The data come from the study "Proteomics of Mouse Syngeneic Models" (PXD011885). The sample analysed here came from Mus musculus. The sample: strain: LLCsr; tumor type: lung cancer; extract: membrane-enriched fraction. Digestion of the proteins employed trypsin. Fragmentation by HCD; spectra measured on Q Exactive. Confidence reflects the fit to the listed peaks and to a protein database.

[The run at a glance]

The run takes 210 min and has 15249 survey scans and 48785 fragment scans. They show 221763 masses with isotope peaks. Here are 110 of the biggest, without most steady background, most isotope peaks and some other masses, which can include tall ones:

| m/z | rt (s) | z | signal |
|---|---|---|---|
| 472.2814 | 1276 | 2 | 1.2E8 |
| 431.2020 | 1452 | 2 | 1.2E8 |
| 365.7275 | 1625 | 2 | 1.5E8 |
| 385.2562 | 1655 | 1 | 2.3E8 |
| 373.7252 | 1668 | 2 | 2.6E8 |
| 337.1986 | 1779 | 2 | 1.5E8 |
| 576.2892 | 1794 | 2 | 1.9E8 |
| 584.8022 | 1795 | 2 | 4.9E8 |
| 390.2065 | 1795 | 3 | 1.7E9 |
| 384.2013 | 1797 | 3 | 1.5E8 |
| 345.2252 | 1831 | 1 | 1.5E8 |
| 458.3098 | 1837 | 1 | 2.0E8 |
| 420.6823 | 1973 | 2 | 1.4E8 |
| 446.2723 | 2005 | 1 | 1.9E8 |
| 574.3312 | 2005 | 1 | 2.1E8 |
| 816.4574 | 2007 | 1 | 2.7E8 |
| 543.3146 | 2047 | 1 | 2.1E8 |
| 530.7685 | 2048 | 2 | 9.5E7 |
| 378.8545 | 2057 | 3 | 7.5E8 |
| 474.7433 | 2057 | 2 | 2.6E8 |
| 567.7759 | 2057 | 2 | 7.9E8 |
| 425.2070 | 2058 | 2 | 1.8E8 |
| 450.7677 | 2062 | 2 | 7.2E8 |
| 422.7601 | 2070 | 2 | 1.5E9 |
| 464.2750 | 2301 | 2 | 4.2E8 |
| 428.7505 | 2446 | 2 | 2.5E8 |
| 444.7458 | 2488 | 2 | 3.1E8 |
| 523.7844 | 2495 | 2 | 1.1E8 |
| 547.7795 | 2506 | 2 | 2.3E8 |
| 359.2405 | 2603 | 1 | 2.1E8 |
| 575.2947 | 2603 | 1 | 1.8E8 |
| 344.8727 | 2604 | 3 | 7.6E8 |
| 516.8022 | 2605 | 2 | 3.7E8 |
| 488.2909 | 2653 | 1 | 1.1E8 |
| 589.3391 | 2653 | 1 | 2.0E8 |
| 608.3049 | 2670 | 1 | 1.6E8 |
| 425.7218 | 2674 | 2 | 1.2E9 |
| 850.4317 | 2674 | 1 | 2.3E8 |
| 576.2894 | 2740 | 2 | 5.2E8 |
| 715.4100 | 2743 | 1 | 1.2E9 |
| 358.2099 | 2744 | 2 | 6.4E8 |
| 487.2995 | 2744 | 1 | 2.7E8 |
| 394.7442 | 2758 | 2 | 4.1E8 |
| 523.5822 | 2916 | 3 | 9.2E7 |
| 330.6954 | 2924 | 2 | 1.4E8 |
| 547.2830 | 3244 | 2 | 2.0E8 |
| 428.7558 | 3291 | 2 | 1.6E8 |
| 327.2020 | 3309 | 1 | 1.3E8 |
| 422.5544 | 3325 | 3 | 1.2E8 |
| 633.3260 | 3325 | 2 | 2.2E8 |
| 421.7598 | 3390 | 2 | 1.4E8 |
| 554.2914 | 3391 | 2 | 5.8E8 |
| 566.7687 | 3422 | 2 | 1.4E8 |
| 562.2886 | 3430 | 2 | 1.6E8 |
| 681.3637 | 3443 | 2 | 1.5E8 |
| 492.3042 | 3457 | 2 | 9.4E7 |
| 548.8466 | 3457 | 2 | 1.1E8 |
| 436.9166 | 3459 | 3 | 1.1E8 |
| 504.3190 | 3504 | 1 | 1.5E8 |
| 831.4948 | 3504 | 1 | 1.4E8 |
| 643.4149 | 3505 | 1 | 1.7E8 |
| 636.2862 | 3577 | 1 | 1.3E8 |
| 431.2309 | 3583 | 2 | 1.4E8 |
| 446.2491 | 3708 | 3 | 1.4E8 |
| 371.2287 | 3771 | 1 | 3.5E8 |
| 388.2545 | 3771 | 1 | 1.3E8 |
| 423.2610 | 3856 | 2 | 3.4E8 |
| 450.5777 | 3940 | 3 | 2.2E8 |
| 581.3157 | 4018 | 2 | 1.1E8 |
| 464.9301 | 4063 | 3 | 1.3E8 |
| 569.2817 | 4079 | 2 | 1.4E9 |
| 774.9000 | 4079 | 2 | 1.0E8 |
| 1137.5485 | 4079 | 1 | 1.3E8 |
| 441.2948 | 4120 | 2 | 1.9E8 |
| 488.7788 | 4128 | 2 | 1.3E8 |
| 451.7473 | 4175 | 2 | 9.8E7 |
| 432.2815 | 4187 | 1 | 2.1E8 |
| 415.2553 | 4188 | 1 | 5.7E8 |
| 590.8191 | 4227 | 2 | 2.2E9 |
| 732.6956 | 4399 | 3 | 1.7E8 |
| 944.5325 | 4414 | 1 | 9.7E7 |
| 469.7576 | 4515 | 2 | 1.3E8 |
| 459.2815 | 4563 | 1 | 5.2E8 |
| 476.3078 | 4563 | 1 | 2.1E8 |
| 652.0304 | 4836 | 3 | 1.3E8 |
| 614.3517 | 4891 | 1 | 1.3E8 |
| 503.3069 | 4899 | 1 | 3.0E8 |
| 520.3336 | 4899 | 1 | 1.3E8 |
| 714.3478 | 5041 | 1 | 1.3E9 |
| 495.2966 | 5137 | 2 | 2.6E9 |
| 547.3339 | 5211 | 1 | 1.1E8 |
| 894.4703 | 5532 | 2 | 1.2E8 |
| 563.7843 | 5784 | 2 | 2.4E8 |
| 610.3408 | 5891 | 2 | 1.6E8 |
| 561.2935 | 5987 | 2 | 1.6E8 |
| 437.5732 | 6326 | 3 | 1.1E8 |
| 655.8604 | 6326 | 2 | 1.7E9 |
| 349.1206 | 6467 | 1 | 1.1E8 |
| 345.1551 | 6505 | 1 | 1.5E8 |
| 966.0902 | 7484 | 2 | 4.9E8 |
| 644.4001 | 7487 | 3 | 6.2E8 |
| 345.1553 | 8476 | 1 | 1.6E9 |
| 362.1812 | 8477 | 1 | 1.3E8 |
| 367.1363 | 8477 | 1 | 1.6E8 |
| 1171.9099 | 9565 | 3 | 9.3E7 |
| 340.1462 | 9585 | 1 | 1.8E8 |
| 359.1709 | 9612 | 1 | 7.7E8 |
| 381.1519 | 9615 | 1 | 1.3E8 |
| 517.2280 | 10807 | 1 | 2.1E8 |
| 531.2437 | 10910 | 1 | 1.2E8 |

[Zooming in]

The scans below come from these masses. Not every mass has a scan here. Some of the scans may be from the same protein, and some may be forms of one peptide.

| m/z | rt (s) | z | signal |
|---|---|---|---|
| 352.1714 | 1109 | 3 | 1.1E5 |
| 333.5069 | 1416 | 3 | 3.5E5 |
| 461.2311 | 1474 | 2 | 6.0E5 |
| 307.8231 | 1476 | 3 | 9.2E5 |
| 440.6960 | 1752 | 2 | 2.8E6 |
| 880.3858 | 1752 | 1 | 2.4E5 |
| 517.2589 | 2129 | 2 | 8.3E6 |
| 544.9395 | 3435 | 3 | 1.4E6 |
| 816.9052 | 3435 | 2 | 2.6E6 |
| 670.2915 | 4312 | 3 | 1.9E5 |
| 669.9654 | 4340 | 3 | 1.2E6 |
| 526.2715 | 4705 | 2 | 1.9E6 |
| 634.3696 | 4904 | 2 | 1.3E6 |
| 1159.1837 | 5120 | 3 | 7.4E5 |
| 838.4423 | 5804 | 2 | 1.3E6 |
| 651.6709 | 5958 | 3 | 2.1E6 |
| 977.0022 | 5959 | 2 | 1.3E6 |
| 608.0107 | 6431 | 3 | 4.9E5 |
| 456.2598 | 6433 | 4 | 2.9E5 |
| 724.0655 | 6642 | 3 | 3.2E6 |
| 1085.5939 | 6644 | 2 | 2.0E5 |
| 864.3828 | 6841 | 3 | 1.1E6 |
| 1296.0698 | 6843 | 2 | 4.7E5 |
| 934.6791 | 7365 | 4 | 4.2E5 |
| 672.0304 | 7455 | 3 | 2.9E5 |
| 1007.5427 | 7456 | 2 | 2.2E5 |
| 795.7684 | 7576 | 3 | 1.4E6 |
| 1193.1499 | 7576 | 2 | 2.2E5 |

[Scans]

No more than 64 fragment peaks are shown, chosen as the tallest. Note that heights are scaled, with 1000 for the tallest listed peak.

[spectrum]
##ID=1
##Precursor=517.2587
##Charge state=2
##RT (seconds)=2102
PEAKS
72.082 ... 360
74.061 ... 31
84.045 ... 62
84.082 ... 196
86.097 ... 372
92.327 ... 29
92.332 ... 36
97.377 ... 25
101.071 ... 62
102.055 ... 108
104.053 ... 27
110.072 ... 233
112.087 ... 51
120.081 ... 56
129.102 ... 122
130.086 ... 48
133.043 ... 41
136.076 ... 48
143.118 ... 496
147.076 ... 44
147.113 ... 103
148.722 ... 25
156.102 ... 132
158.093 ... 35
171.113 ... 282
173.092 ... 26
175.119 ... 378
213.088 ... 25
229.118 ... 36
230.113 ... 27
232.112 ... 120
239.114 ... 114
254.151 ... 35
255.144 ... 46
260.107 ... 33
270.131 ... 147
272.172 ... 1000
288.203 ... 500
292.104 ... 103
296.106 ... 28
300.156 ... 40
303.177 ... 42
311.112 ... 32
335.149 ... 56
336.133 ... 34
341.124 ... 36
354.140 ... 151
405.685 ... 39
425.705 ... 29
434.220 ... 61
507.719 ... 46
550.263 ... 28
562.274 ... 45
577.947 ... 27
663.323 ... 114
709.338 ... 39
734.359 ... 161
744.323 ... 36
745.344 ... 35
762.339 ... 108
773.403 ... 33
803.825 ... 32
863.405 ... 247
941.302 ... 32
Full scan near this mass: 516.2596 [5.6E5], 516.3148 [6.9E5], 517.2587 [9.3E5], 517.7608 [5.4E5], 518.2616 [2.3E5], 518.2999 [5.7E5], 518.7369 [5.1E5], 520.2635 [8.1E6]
Assignment: AVEATQVC[Carbamidomethyl]R (confidence 0.99)
Ion assignments: 143.12 is a2 | 175.12 is y1 | 72.08 is imm V | 171.11 is b2 | 863.41 is y7 | 734.36 is y6 | 663.32 is y5 | 102.06 is imm E | 84.05 is imm E-18 | 101.07 is imm Q | 434.22 is y3 | 335.15 is y2 | 112.09 is imm R-17 | 562.27 is y4 | 133.04 is imm C(cam) | 300.16 is b3 | 158.09 is y1-17 | 74.06 is imm T

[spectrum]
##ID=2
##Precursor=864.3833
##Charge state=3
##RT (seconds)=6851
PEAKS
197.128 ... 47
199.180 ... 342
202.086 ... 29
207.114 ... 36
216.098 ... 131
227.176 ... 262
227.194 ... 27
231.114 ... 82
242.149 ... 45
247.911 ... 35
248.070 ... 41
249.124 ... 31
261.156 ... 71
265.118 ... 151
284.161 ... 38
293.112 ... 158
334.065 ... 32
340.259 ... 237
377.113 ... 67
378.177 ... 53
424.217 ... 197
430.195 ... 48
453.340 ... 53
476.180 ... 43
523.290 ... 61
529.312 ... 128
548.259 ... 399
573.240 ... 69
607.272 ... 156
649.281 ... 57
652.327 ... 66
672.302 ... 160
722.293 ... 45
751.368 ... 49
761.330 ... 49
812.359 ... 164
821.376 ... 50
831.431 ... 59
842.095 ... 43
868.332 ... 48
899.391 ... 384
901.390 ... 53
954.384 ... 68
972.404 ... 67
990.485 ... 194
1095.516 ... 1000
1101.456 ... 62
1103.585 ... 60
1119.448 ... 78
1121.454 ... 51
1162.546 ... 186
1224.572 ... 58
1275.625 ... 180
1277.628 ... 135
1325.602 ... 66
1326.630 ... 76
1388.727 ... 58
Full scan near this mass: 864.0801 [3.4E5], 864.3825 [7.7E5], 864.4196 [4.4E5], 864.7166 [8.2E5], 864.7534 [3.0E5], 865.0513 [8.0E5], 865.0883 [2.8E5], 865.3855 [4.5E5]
Assignment: YETNVDYSFFTEPVSC[Carbamidomethyl]EVYNK (confidence 0.99)
Ion assignments: 1095.52 is y9 | 548.26 is y9(2+) | 899.39 is y7 | 424.22 is y3 | 812.36 is y6 | 672.30 is PVSC[Carbamidomethyl]EV internal | 293.11 is b2 | 607.27 is b5 | 265.12 is a2 | 216.10 is TN internal | 231.11 is FT-18 internal | 1119.45 is b9 | 261.16 is y2 | 954.38 is b8-18 | 972.40 is b8 | 377.11 is SC[Carbamidomethyl]E internal | 1325.60 is y11 | 652.33 is y5 | 1101.46 is b9-18 | 523.29 is y4 | 1224.57 is y10 | 868.33 is b7-17 | 430.20 is TNVD internal | 197.13 is PV internal | 722.29 is b6 | 476.18 is VSC[Carbamidomethyl]E internal | 248.07 is SC[Carbamidomethyl] internal | 284.16 is PVS internal | 249.12 is FT internal

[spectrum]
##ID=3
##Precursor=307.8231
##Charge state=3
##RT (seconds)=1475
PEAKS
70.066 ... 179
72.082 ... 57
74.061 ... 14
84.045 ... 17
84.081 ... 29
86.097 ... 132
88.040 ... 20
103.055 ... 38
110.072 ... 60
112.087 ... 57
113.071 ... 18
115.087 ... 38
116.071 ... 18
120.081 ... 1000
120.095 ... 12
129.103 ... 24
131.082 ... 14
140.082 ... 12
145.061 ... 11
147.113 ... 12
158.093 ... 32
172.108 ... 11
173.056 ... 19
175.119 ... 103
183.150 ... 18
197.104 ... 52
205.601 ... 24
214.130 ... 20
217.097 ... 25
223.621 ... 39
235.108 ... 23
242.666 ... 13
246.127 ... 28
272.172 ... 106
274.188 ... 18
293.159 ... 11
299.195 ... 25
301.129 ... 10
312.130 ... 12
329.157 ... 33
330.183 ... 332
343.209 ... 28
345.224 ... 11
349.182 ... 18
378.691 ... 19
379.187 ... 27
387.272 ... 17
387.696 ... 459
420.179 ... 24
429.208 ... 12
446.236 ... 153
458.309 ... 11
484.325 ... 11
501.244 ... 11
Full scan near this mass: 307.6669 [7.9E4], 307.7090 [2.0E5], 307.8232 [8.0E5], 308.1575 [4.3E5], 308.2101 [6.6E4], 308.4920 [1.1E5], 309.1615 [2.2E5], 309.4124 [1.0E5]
Assignment: FDGRPSSR (confidence 0.99)
Ion assignments: 120.08 is imm F | 387.70 is y7(2+) | 330.18 is y6(2+) | 70.07 is imm P | 446.24 is y4 | 175.12 is y1 | 112.09 is imm R-17 | 223.62 is y4(2+) | 329.16 is DGR internal | 158.09 is y1-17 | 379.19 is y7-17(2+) | 235.11 is a2 | 88.04 is imm D | 214.13 is GR internal | 173.06 is DG internal | 378.69 is y7-18(2+) | 349.18 is y3 | 429.21 is y4-17 | 293.16 is y5-17(2+) | 145.06 is DG-28 internal

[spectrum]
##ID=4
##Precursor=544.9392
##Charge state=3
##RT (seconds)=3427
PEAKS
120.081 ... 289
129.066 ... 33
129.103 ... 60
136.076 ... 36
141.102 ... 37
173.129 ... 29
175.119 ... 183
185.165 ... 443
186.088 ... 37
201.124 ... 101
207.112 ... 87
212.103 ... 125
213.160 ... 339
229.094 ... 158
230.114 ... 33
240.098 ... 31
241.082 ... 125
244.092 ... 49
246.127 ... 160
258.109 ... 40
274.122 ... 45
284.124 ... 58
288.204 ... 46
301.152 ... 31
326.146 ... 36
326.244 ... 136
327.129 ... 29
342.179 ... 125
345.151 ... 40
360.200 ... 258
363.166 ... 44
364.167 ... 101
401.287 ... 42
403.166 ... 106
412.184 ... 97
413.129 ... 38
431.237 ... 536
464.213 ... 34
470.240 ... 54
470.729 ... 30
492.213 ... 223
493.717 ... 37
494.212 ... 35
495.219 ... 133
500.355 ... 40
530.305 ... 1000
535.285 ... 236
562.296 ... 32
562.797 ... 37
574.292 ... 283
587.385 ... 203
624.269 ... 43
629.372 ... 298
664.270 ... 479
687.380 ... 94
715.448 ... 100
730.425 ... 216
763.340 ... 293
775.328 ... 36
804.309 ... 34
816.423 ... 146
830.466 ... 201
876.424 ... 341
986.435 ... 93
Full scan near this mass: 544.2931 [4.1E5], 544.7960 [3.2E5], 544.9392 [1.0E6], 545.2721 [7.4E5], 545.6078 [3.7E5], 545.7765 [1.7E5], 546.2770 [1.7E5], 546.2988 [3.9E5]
Assignment: FSQEPADQTVVAGQR (confidence 0.99)
Ion assignments: 530.31 is y5 | 431.24 is y4 | 629.37 is y6 | 120.08 is imm F | 360.20 is y3 | 492.21 is b4 | 730.43 is y7 | 175.12 is y1 | 412.18 is PADQ internal | 986.44 is b9-18 | 207.11 is a2 | 284.12 is PAD internal | 363.17 is b3 | 345.15 is b3-18 | 562.80 is y11-17(2+) | 775.33 is b7 | 464.21 is a4 | 562.30 is y11-18(2+)

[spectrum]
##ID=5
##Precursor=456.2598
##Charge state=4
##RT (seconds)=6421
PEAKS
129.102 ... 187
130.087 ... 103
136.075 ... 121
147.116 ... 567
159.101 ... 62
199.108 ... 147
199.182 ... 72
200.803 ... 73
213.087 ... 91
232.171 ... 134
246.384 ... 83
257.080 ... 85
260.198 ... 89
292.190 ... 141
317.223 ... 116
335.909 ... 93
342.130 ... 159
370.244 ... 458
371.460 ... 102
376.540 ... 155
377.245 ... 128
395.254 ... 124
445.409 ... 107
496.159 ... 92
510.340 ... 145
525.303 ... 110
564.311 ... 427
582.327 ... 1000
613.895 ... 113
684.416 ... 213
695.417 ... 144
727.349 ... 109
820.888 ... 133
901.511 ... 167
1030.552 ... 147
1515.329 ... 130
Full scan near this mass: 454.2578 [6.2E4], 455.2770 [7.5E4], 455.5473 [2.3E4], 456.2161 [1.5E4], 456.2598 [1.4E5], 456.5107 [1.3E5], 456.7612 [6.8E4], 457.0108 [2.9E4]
Assignment: KGLAPDLPEDLYHLIK (confidence 0.99)
Ion assignments: 582.33 is b6 | 147.12 is y1 | 370.24 is b4 | 564.31 is y9(2+) | 129.10 is y1-18 | 901.51 is y7 | 342.13 is PED internal | 376.54 is y9(3+) | 1030.55 is y8 | 510.34 is y4 | 695.42 is b7 | 136.08 is imm Y | 130.09 is y1-17 | 213.09 is PD internal | 260.20 is y2

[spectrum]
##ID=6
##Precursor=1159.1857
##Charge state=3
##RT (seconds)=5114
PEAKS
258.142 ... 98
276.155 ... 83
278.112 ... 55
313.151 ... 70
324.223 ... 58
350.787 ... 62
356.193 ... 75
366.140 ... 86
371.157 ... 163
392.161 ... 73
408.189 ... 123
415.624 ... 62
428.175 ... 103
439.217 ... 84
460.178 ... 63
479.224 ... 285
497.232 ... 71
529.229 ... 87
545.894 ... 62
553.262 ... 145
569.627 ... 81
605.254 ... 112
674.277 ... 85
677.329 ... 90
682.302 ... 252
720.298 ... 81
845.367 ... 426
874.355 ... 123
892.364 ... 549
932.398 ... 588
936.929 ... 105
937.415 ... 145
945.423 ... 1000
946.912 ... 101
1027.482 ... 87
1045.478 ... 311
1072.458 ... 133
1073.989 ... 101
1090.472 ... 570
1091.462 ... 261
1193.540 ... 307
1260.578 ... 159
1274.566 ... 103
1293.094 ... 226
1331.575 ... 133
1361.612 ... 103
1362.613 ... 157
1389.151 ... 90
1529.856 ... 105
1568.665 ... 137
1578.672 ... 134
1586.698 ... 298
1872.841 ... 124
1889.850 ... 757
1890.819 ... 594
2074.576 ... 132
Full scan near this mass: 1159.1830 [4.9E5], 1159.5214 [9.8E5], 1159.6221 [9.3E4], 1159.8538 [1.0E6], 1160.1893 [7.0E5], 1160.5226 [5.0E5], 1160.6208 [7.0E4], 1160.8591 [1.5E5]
Assignment: APASDYGTEPTPSGPSAPGGTDTTSQLSYENYEK (confidence 0.90)
Ion assignments: 945.42 is y17(2+) | 1889.85 is y17 | 932.40 is y7 | 1090.47 is b11 | 892.36 is b9 | 845.37 is y6 | 1045.48 is y8 | 1193.54 is y23(2+) | 1586.70 is b17 | 682.30 is y5 | 371.16 is PASD internal | 1260.58 is y10 | 1362.61 is y11 isotope | 553.26 is y4 | 1568.67 is b17-18 | 1072.46 is b11-18 | 1331.58 is b14 | 1872.84 is y17-17 | 874.36 is b9-18 | 605.25 is b6 | 428.18 is PGGTD internal | 1274.57 is b13 | 1361.61 is y11 | 258.14 is y2-18 | 1027.48 is y8-18 | 439.22 is y3 | 276.16 is y2 | 497.23 is PSGPSA internal | 313.15 is GPSA internal | 278.11 is NY internal

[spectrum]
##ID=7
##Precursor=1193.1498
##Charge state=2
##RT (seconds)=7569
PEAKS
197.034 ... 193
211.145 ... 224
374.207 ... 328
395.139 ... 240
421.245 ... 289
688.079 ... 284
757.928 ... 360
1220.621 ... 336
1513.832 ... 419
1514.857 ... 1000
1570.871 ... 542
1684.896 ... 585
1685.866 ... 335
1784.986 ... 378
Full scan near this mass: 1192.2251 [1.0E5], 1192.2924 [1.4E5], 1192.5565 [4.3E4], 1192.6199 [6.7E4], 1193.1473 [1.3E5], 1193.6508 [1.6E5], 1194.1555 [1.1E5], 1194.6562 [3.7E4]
Assignment: EVPLYVNGPPIISSEAVQFAVR (confidence 0.60); else anything else (confidence 0.40)
Ion assignments: 1684.90 is y16 | 1570.87 is y15 | 1513.83 is y14 | 374.21 is PLY internal | 421.25 is b4-18

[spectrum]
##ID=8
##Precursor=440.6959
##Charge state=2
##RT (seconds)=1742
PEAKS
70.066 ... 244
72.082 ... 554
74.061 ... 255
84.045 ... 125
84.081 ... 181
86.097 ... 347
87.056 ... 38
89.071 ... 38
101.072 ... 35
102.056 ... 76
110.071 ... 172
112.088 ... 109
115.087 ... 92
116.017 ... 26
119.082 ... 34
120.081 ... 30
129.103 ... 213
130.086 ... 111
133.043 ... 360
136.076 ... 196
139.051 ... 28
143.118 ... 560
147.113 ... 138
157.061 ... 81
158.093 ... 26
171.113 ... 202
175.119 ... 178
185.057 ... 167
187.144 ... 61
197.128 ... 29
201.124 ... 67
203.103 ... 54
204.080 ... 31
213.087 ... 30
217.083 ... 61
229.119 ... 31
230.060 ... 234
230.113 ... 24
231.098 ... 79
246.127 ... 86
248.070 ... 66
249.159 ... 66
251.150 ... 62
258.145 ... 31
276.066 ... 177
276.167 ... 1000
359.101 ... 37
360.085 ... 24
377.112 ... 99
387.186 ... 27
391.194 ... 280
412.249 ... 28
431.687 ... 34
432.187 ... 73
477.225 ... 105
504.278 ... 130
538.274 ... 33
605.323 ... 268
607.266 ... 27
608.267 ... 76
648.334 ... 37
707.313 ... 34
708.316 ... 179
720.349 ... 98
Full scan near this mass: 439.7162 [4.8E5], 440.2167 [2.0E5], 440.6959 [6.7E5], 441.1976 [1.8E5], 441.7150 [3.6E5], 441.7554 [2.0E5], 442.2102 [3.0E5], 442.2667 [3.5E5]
Assignment: C[Carbamidomethyl]DTIDTR (confidence 0.99)
Ion assignments: 276.17 is y2 | 133.04 is a1 | 86.10 is imm L/I | 391.19 is y3 | 605.32 is y5 | 74.06 is imm T | 175.12 is y1 | 276.07 is b2 | 504.28 is y4 | 112.09 is imm R-17 | 377.11 is b3 | 720.35 is y6 | 432.19 is precursor-17(2+) | 248.07 is a2 | 359.10 is b3-18 | 431.69 is precursor-18(2+) | 158.09 is y1-17

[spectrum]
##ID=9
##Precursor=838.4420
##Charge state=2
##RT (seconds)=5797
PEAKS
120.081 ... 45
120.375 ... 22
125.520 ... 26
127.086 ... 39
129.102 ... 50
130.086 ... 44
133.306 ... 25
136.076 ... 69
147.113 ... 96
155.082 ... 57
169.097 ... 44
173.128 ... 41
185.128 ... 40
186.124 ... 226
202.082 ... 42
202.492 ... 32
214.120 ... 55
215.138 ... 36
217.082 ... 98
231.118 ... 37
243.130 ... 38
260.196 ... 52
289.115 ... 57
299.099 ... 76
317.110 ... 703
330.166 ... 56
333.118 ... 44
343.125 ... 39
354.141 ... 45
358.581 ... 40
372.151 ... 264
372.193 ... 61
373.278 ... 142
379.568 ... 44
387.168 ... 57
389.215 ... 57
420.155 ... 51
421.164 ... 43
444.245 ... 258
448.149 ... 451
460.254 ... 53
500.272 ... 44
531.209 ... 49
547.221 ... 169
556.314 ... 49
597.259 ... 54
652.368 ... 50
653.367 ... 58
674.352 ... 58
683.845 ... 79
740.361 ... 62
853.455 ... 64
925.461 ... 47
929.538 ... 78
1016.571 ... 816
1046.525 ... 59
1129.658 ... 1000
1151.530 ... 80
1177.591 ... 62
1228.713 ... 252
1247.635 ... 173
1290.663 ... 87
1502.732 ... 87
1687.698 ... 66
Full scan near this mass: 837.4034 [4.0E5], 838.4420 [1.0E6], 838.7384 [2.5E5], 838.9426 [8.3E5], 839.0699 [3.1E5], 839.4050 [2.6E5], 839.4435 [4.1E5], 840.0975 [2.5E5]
Assignment: DSNMVLSNSNQLLLK (confidence 0.99)
Ion assignments: 1129.66 is y10 | 1016.57 is y9 | 317.11 is b3 | 448.15 is b4 | 1228.71 is y11 | 547.22 is b5 | 373.28 is y3 | 147.11 is y1 | 929.54 is y8 | 299.10 is b3-18 | 289.12 is a3 | 260.20 is y2 | 420.16 is a4 | 129.10 is y1-18 | 130.09 is y1-17 | 500.27 is y9-17(2+) | 202.08 is SN internal | 231.12 is MV internal

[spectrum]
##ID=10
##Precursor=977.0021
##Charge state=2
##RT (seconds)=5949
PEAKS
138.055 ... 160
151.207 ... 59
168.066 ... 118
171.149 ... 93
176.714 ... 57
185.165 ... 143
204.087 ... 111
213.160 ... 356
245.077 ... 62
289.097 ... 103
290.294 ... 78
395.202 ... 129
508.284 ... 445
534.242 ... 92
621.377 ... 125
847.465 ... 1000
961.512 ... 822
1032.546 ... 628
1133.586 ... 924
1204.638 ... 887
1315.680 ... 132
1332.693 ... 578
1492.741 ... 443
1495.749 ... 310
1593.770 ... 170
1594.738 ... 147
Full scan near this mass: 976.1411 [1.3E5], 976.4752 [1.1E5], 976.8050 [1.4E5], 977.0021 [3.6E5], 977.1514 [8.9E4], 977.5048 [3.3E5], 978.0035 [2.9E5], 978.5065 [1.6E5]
Assignment: VIFTC[Carbamidomethyl]QATANPEILGYR (confidence 0.99)
Ion assignments: 847.47 is y7 | 1133.59 is y10 | 1204.64 is y11 | 961.51 is y8 | 1032.55 is y9 | 1332.69 is y12 | 508.28 is y4 | 1492.74 is y13 | 213.16 is b2 | 1593.77 is y14 | 185.17 is a2 | 1315.68 is y12-17 | 395.20 is y3 | 621.38 is y5 | 289.10 is C[Carbamidomethyl]Q internal

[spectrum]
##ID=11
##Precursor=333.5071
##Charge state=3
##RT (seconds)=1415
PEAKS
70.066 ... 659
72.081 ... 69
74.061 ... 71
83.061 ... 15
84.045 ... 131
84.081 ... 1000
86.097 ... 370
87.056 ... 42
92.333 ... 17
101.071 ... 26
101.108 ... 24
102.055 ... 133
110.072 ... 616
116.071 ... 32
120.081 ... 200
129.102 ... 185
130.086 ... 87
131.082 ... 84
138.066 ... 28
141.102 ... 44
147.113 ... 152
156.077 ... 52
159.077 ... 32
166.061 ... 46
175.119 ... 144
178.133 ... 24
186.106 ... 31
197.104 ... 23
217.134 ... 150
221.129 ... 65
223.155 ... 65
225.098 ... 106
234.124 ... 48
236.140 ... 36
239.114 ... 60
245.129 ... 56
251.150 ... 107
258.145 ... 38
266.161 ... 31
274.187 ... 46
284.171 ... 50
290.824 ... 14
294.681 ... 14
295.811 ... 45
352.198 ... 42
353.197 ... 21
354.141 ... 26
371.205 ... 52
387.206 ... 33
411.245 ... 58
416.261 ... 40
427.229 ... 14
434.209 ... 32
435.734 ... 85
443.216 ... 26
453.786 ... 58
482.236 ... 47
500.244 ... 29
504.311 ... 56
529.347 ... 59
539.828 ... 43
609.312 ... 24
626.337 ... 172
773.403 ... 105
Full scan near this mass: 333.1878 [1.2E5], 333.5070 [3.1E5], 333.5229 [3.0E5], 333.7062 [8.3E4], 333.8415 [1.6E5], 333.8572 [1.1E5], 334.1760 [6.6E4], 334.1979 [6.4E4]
Assignment: LHTFESHK (confidence 0.99)
Ion assignments: 84.08 is imm K-17 | 110.07 is imm H | 86.10 is imm L/I | 120.08 is imm F | 129.10 is y1-18 | 147.11 is y1 | 102.06 is imm E | 84.05 is imm E-18 | 251.15 is b2 | 130.09 is y1-17 | 74.06 is y1(2+) | 223.16 is a2 | 371.21 is y3 | 284.17 is y2 | 482.24 is y4-18 | 295.81 is y7(3+) | 352.20 is b3 | 434.21 is y7-18(2+) | 266.16 is y2-18 | 186.11 is y3(2+) | 500.24 is y4 | 443.22 is y7(2+) | 354.14 is ESH internal | 101.11 is imm K | 353.20 is y3-18

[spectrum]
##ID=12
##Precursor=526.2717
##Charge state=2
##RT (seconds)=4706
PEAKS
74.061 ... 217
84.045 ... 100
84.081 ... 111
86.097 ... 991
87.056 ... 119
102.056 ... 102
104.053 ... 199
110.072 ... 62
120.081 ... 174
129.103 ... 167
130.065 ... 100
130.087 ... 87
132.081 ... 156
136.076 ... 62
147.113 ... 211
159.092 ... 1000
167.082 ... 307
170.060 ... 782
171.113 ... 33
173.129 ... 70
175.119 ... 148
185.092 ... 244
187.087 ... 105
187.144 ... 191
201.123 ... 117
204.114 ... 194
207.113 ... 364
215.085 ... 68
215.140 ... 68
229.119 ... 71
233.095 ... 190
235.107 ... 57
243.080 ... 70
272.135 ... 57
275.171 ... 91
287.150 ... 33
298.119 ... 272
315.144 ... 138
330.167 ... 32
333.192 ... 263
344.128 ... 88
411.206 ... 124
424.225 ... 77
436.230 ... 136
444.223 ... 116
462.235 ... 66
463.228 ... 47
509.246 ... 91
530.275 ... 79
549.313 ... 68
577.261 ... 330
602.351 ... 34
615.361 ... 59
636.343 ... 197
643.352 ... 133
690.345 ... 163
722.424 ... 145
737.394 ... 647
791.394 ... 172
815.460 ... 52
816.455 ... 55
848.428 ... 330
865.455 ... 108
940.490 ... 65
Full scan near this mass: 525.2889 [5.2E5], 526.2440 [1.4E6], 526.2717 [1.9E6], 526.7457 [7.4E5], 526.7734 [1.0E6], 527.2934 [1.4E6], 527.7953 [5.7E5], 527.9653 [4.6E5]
Assignment: WQTSIFNR (confidence 0.99)
Ion assignments: 159.09 is imm W | 86.10 is imm L/I | 737.39 is y6 | 848.43 is y7-17 | 298.12 is b2-17 | 74.06 is imm T | 636.34 is y5 | 120.08 is imm F | 175.12 is y1 | 315.14 is b2 | 436.23 is y3 | 87.06 is imm N | 865.46 is y7 | 84.05 is imm Q-17 | 424.23 is y7-18(2+) | 549.31 is y4 | 462.24 is SIFN internal | 272.14 is y2-17 | 287.15 is a2

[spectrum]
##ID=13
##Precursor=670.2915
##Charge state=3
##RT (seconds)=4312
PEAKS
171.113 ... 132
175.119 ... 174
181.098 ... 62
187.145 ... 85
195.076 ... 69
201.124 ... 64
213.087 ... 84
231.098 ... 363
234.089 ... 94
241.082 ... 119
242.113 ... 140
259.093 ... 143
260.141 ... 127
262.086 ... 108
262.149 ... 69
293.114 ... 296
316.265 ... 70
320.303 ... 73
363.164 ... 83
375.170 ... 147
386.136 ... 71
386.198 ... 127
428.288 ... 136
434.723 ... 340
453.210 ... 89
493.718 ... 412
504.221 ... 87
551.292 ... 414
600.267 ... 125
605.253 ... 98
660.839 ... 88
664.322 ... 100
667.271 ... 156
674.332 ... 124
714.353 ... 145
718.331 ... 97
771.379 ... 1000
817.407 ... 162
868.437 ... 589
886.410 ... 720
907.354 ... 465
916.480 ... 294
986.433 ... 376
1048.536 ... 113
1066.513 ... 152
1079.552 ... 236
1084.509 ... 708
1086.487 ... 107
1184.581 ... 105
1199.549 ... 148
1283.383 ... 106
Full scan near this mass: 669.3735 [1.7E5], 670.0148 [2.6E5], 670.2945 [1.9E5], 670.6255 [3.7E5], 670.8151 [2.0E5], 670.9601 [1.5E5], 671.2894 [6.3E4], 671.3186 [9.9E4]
Assignment: EEYEMKDPTN[Deamidated]GYYNVR (confidence 0.99)
Ion assignments: 771.38 is y6 | 886.41 is y7 | 1084.51 is y9 | 907.35 is b7-18 | 551.29 is y4 | 231.10 is a2 | 293.11 is EY internal | 175.12 is y1 | 1066.51 is y9-18 | 1199.55 is y10 | 375.17 is MKD internal | 714.35 is y5 | 259.09 is b2 | 386.20 is y6(2+) | 260.14 is MK internal | 600.27 is y10(2+) | 241.08 is b2-18 | 664.32 is y11(2+) | 213.09 is DP internal

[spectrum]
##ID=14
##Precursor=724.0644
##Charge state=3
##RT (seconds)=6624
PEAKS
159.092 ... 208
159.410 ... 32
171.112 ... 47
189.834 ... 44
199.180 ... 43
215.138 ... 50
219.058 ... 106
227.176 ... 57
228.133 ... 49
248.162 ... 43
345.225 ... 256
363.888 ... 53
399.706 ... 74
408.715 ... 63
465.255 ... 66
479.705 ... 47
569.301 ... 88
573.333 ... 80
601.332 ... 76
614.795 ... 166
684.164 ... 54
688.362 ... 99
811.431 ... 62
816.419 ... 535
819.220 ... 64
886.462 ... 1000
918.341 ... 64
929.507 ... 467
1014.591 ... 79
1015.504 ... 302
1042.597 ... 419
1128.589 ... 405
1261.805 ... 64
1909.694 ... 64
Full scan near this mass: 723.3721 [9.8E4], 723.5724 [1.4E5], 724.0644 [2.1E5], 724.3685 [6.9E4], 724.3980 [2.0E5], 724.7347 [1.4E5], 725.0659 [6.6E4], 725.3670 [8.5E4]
Assignment: RETTISQLLIEPTDLDIGR (confidence 0.99)
Ion assignments: 886.46 is y8 | 816.42 is b7 | 929.51 is b8 | 1042.60 is b9 | 1128.59 is y10 | 1015.50 is y9 | 345.23 is y3 | 688.36 is b6 | 573.33 is y5 | 1014.59 is a9 | 601.33 is b5 | 399.71 is b7-18(2+) | 465.26 is b8(2+) | 408.72 is b7(2+) | 227.18 is LL internal | 215.14 is TI internal | 171.11 is IG internal | 199.18 is LL-28 internal

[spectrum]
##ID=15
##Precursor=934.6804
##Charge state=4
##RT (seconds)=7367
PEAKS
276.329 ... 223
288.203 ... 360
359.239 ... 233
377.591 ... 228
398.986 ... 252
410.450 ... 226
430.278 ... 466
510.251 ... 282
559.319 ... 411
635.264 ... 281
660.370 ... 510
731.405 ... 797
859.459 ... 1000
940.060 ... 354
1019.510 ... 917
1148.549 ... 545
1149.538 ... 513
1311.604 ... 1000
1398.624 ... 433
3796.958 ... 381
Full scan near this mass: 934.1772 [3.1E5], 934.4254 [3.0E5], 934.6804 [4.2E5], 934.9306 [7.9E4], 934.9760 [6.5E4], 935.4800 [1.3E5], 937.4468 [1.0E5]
Assignment: VVGSADAGQYNLEITDAELSDDASYEC[Carbamidomethyl]QATEAALR as its M+3 isotope (confidence 0.85); else anything else (confidence 0.15)
Ion assignments: 1311.60 is y11 | 859.46 is y8 | 1019.51 is y9 | 731.41 is y7 | 1148.55 is y10 | 660.37 is y6 | 430.28 is y4 | 1398.62 is y12 | 559.32 is y5 | 288.20 is y2 | 510.25 is y9(2+) | 359.24 is y3

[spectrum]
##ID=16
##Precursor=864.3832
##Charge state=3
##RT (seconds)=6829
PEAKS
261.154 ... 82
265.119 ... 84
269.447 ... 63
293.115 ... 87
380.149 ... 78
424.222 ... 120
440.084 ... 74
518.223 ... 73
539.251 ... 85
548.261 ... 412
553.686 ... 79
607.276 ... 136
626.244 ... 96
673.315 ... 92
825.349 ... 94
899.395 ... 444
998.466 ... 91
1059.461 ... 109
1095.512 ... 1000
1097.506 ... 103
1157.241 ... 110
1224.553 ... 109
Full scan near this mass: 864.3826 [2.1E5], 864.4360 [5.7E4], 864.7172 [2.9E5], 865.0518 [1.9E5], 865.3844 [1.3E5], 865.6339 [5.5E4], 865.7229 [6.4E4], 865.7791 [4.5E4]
The same precursor as scan 2 and at about the same time. The peaks in common include that scan's b2, b5, y2, y3, y7, y9, y9(2+) and y10.
Assignment: YETNVDYSFFTEPVSC[Carbamidomethyl]EVYNK (confidence 0.90)
Ion assignments: 1095.51 is y9 | 899.40 is y7 | 548.26 is y9(2+) | 607.28 is b5 | 424.22 is y3 | 1224.55 is y10 | 998.47 is y8 | 293.12 is b2 | 539.25 is y9-18(2+) | 265.12 is a2 | 261.15 is y2

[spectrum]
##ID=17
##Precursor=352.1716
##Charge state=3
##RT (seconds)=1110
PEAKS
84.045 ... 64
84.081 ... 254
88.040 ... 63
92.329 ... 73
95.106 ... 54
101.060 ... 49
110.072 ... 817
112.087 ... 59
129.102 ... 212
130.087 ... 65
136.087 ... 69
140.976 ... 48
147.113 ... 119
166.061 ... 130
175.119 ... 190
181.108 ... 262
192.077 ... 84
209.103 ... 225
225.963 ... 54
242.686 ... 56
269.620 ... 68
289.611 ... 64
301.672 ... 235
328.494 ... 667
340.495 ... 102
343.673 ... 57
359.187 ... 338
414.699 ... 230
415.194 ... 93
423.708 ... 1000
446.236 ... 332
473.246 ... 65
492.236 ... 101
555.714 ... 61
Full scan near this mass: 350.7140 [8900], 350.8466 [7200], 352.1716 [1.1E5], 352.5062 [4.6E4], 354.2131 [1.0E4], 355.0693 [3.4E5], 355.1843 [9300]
Assignment: AHEDRPSSR (confidence 0.90)
Ion assignments: 423.71 is y7(2+) | 110.07 is imm H | 328.49 is y8(3+) | 359.19 is y6(2+) | 446.24 is y4 | 181.11 is a2 | 301.67 is y5(2+) | 414.70 is y7-18(2+) | 209.10 is b2 | 175.12 is y1 | 492.24 is y8(2+) | 415.19 is y7-17(2+) | 84.05 is imm E-18 | 88.04 is imm D | 112.09 is imm R-17

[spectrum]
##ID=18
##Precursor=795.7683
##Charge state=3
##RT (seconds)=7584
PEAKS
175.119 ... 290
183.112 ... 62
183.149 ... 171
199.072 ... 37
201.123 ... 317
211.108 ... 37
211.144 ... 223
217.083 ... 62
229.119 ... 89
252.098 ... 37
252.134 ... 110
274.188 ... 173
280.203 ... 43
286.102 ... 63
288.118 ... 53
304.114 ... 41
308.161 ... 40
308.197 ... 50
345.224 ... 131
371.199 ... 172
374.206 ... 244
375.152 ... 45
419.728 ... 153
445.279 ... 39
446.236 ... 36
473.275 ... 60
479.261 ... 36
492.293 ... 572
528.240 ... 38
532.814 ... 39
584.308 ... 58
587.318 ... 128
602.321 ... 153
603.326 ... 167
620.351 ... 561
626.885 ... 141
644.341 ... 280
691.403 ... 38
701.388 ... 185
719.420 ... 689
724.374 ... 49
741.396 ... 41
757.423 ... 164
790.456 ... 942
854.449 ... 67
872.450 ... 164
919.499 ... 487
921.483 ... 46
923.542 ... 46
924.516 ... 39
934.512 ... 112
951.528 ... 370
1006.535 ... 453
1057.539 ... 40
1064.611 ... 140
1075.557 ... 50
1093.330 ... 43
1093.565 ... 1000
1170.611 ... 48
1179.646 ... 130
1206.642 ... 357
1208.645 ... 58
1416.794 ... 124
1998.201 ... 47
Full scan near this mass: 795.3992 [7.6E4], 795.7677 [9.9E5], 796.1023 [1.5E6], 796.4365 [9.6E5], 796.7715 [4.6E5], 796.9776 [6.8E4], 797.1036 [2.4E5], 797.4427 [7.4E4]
Assignment: EVPLYVNGPPIISSEAVQFAVR (confidence 0.99)
Ion assignments: 1093.57 is y10 | 790.46 is y7 | 719.42 is y6 | 492.29 is y4 | 620.35 is y5 | 919.50 is y8 | 1006.54 is y9 | 1206.64 is y11 | 201.12 is a2 | 175.12 is y1 | 644.34 is PLYVNG internal | 374.21 is PLY internal | 211.14 is PL internal | 701.39 is b6 | 274.19 is y2 | 183.15 is PL-28 internal | 603.33 is y5-17 | 757.42 is y14(2+) | 872.45 is b8 | 602.32 is b5 | 345.22 is y3 | 1179.65 is b11 | 587.32 is PLYVN internal | 1416.79 is y13 | 252.13 is GPP internal | 229.12 is b2 | 854.45 is b8-18 | 286.10 is SSE-18 internal | 217.08 is SE internal | 473.28 is VPLY internal | 584.31 is b5-18 | 288.12 is SEA internal | 308.20 is PPI internal | 1075.56 is y10-18 | 375.15 is SSEA internal | 304.11 is SSE internal | 308.16 is b3-18 | 211.11 is b2-18 | 199.07 is SE-18 internal

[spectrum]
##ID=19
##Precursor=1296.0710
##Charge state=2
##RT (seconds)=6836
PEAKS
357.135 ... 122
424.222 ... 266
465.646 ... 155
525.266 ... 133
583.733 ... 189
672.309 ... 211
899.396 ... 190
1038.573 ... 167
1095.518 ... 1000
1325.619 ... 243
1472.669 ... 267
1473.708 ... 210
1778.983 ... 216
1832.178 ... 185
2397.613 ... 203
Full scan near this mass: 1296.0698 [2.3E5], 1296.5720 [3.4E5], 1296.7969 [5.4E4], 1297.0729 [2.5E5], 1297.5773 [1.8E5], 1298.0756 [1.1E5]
The same neutral mass as scan 16, in a different charge state and at about the same time. Recurring here: that scan's y3, y7 and y9.
Assignment: YETNVDYSFFTEPVSC[Carbamidomethyl]EVYNK (confidence 0.90)
Ion assignments: 1095.52 is y9 | 1472.67 is y12 | 424.22 is y3 | 1325.62 is y11 | 672.31 is PVSC[Carbamidomethyl]EV internal | 899.40 is y7

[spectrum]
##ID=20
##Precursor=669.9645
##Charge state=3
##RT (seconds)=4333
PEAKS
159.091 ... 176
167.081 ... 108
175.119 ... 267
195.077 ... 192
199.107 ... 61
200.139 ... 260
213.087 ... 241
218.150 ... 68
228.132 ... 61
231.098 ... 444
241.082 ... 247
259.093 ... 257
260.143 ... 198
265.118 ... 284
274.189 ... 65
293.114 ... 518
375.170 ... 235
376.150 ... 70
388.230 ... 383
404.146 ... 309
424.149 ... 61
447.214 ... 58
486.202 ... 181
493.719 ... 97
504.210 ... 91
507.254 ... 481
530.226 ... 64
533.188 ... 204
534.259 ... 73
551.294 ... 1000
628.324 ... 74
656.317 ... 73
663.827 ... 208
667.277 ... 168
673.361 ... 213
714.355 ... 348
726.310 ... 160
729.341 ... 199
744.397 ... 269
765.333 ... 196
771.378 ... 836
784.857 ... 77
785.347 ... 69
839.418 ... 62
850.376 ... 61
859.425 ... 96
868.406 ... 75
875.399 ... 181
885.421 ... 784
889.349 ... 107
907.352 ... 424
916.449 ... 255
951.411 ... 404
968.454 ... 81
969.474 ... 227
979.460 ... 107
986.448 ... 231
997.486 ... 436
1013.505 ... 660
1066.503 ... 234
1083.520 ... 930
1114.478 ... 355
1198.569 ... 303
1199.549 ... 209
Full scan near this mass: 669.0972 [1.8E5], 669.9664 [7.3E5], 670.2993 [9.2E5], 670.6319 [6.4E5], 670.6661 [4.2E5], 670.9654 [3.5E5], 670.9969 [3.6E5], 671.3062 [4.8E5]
Against scan 13, this peptide measures about 0.98 Da lighter. The peaks in common include scan 13's b2, y1, y4, y5 and y6. Moved by the same mass, divided by the ion's charge: scan 13's y7 to 885.42, y9 to 1083.52, y11(2+) to 663.83.
Assignment: EEYEMKDPTNGYYNVR (confidence 0.99)
Ion assignments: 551.29 is y4 | 1083.52 is y9 | 771.38 is y6 | 885.42 is y7 | 293.11 is EY internal | 231.10 is a2 | 907.35 is b7-18 | 388.23 is y3 | 714.36 is y5 | 404.15 is b3-18 | 265.12 is EY-28 internal | 175.12 is y1 | 259.09 is b2 | 241.08 is b2-18 | 213.09 is DP internal | 375.17 is MKD internal | 1066.50 is y9-17 | 663.83 is y11(2+) | 533.19 is b4-18 | 729.34 is y12(2+) | 260.14 is MK internal | 875.40 is y14(2+) | 504.21 is EMKD internal | 968.45 is y8-18 | 784.86 is y13-18(2+) | 785.35 is y13-17(2+) | 274.19 is y2 | 199.11 is PT internal

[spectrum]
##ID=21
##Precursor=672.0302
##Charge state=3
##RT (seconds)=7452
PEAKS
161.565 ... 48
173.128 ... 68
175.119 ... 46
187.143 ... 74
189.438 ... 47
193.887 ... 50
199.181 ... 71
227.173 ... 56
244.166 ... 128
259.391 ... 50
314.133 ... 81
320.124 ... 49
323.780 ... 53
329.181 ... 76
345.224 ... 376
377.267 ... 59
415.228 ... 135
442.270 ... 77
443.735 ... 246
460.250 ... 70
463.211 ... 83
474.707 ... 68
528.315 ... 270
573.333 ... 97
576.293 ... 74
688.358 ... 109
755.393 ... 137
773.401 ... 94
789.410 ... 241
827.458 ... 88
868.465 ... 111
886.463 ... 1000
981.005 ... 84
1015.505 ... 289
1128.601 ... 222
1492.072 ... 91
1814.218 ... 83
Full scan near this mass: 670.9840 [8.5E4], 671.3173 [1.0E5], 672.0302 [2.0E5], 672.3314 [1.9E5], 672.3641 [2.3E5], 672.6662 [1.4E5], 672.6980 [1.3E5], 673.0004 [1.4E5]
Relative to scan 14, the neutral mass is about 156.10 Da lighter. Shared peaks include that scan's y3, y5, y8 and y9. Moved by the same mass: that scan's b8 to 773.40 (b7 here).
Assignment: ETTISQLLIEPTDLDIGR (confidence 0.99)
Ion assignments: 886.46 is y8 | 345.22 is y3 | 1015.51 is y9 | 443.74 is y8(2+) | 789.41 is y7 | 755.39 is b7-18 | 688.36 is y6 | 573.33 is y5 | 773.40 is b7 | 314.13 is b3-18 | 329.18 is ISQ internal | 199.18 is LL-28 internal | 460.25 is y4 | 227.17 is LL internal | 175.12 is y1

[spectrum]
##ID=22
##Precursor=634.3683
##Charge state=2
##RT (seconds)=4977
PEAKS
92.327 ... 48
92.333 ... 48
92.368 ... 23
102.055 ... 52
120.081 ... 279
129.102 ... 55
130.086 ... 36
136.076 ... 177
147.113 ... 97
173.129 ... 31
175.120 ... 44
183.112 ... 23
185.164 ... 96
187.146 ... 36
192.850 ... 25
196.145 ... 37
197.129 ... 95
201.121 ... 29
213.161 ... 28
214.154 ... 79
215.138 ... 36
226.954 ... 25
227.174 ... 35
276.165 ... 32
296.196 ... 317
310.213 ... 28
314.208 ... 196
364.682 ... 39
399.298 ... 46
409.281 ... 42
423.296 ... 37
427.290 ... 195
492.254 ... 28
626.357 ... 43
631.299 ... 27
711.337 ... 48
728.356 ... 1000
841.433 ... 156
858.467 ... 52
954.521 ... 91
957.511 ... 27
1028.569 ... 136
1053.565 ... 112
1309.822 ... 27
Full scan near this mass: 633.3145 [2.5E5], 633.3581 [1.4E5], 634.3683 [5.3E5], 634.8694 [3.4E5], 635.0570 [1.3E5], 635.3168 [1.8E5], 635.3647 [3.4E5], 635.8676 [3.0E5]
Assignment: LTVLIPPEETR (confidence 0.99)
Ion assignments: 728.36 is y6 | 296.20 is b3-18 | 314.21 is b3 | 427.29 is b4 | 841.43 is y7 | 185.16 is VL-28 internal | 197.13 is b2-18 | 954.52 is y8 | 102.06 is imm E | 711.34 is y6-17 | 399.30 is a4 | 175.12 is y1 | 409.28 is b4-18 | 364.68 is y6(2+) | 423.30 is VLIP internal | 187.15 is a2 | 215.14 is b2 | 227.17 is LI internal | 276.17 is y2 | 173.13 is TV-28 internal | 201.12 is TV internal | 213.16 is VL internal | 631.30 is y5 | 183.11 is TV-18 internal

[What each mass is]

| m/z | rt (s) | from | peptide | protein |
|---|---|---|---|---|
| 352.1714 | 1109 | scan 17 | AHEDRPSSR | Kirrel1 |
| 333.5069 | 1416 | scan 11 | LHTFESHK | Rbbp7 |
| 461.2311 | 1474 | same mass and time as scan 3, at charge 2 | FDGRPSSR | Kirrel1 |
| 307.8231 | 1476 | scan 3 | FDGRPSSR | Kirrel1 |
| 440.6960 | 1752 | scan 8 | C[Carbamidomethyl]DTIDTR | Kirrel1 |
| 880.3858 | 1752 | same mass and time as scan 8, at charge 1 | C[Carbamidomethyl]DTIDTR | Kirrel1 |
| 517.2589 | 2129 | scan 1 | AVEATQVC[Carbamidomethyl]R | Mbtps2 |
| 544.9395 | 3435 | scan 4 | FSQEPADQTVVAGQR | Kirrel1 |
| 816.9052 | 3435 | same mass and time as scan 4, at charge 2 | FSQEPADQTVVAGQR | Kirrel1 |
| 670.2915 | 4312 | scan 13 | EEYEMKDPTN[Deamidated]GYYNVR | Kirrel1 |
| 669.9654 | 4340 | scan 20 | EEYEMKDPTNGYYNVR | Kirrel1 |
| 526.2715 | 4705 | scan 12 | WQTSIFNR | Mbtps2 |
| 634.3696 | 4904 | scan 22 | LTVLIPPEETR | Kirrel1 |
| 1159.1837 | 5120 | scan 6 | APASDYGTEPTPSGPSAPGGTDTTSQLSYENYEK | Kirrel1 |
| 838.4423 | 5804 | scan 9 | DSNMVLSNSNQLLLK | Kirrel1 |
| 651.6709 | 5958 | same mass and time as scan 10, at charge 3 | VIFTC[Carbamidomethyl]QATANPEILGYR | Kirrel1 |
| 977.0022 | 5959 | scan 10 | VIFTC[Carbamidomethyl]QATANPEILGYR | Kirrel1 |
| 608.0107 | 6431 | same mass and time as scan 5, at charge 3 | KGLAPDLPEDLYHLIK | Rps13 |
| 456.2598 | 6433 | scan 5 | KGLAPDLPEDLYHLIK | Rps13 |
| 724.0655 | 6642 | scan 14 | RETTISQLLIEPTDLDIGR | Kirrel1 |
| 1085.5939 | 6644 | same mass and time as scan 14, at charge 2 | RETTISQLLIEPTDLDIGR | Kirrel1 |
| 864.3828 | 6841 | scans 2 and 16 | YETNVDYSFFTEPVSC[Carbamidomethyl]EVYNK | Kirrel1 |
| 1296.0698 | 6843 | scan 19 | YETNVDYSFFTEPVSC[Carbamidomethyl]EVYNK | Kirrel1 |
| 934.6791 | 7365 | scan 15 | VVGSADAGQYNLEITDAELSDDASYEC[Carbamidomethyl]QATEAALR as its M+3 isotope | Kirrel1 |
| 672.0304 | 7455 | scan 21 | ETTISQLLIEPTDLDIGR | Kirrel1 |
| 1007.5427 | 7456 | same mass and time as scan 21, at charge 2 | ETTISQLLIEPTDLDIGR | Kirrel1 |
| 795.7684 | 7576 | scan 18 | EVPLYVNGPPIISSEAVQFAVR | Kirrel1 |
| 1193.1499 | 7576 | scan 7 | EVPLYVNGPPIISSEAVQFAVR (uncertain) | Kirrel1, if the peptide is right |

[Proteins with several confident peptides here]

- Scans 1 and 12: 2 peptides of Membrane-bound transcription factor site-2 protease (Mbtps2, Q8CHX6). These scans cover residues 52-59 and 360-368 of its 515 residues.
- Scans 2, 3, 4, 6, 8, 9, 10, 13, 14, 15, 16, 17, 18, 19, 20, 21 and 22: 14 peptides of Kin of IRRE-like protein 1 (Kirrel1, Q80W68). These scans cover residues 55-69, 106-140, 146-156, 210-228, 272-288, 304-324, 377-391, 416-437, 619-650, 665-672 and 688-721 of its 789 residues. Scan 7 may belong here too.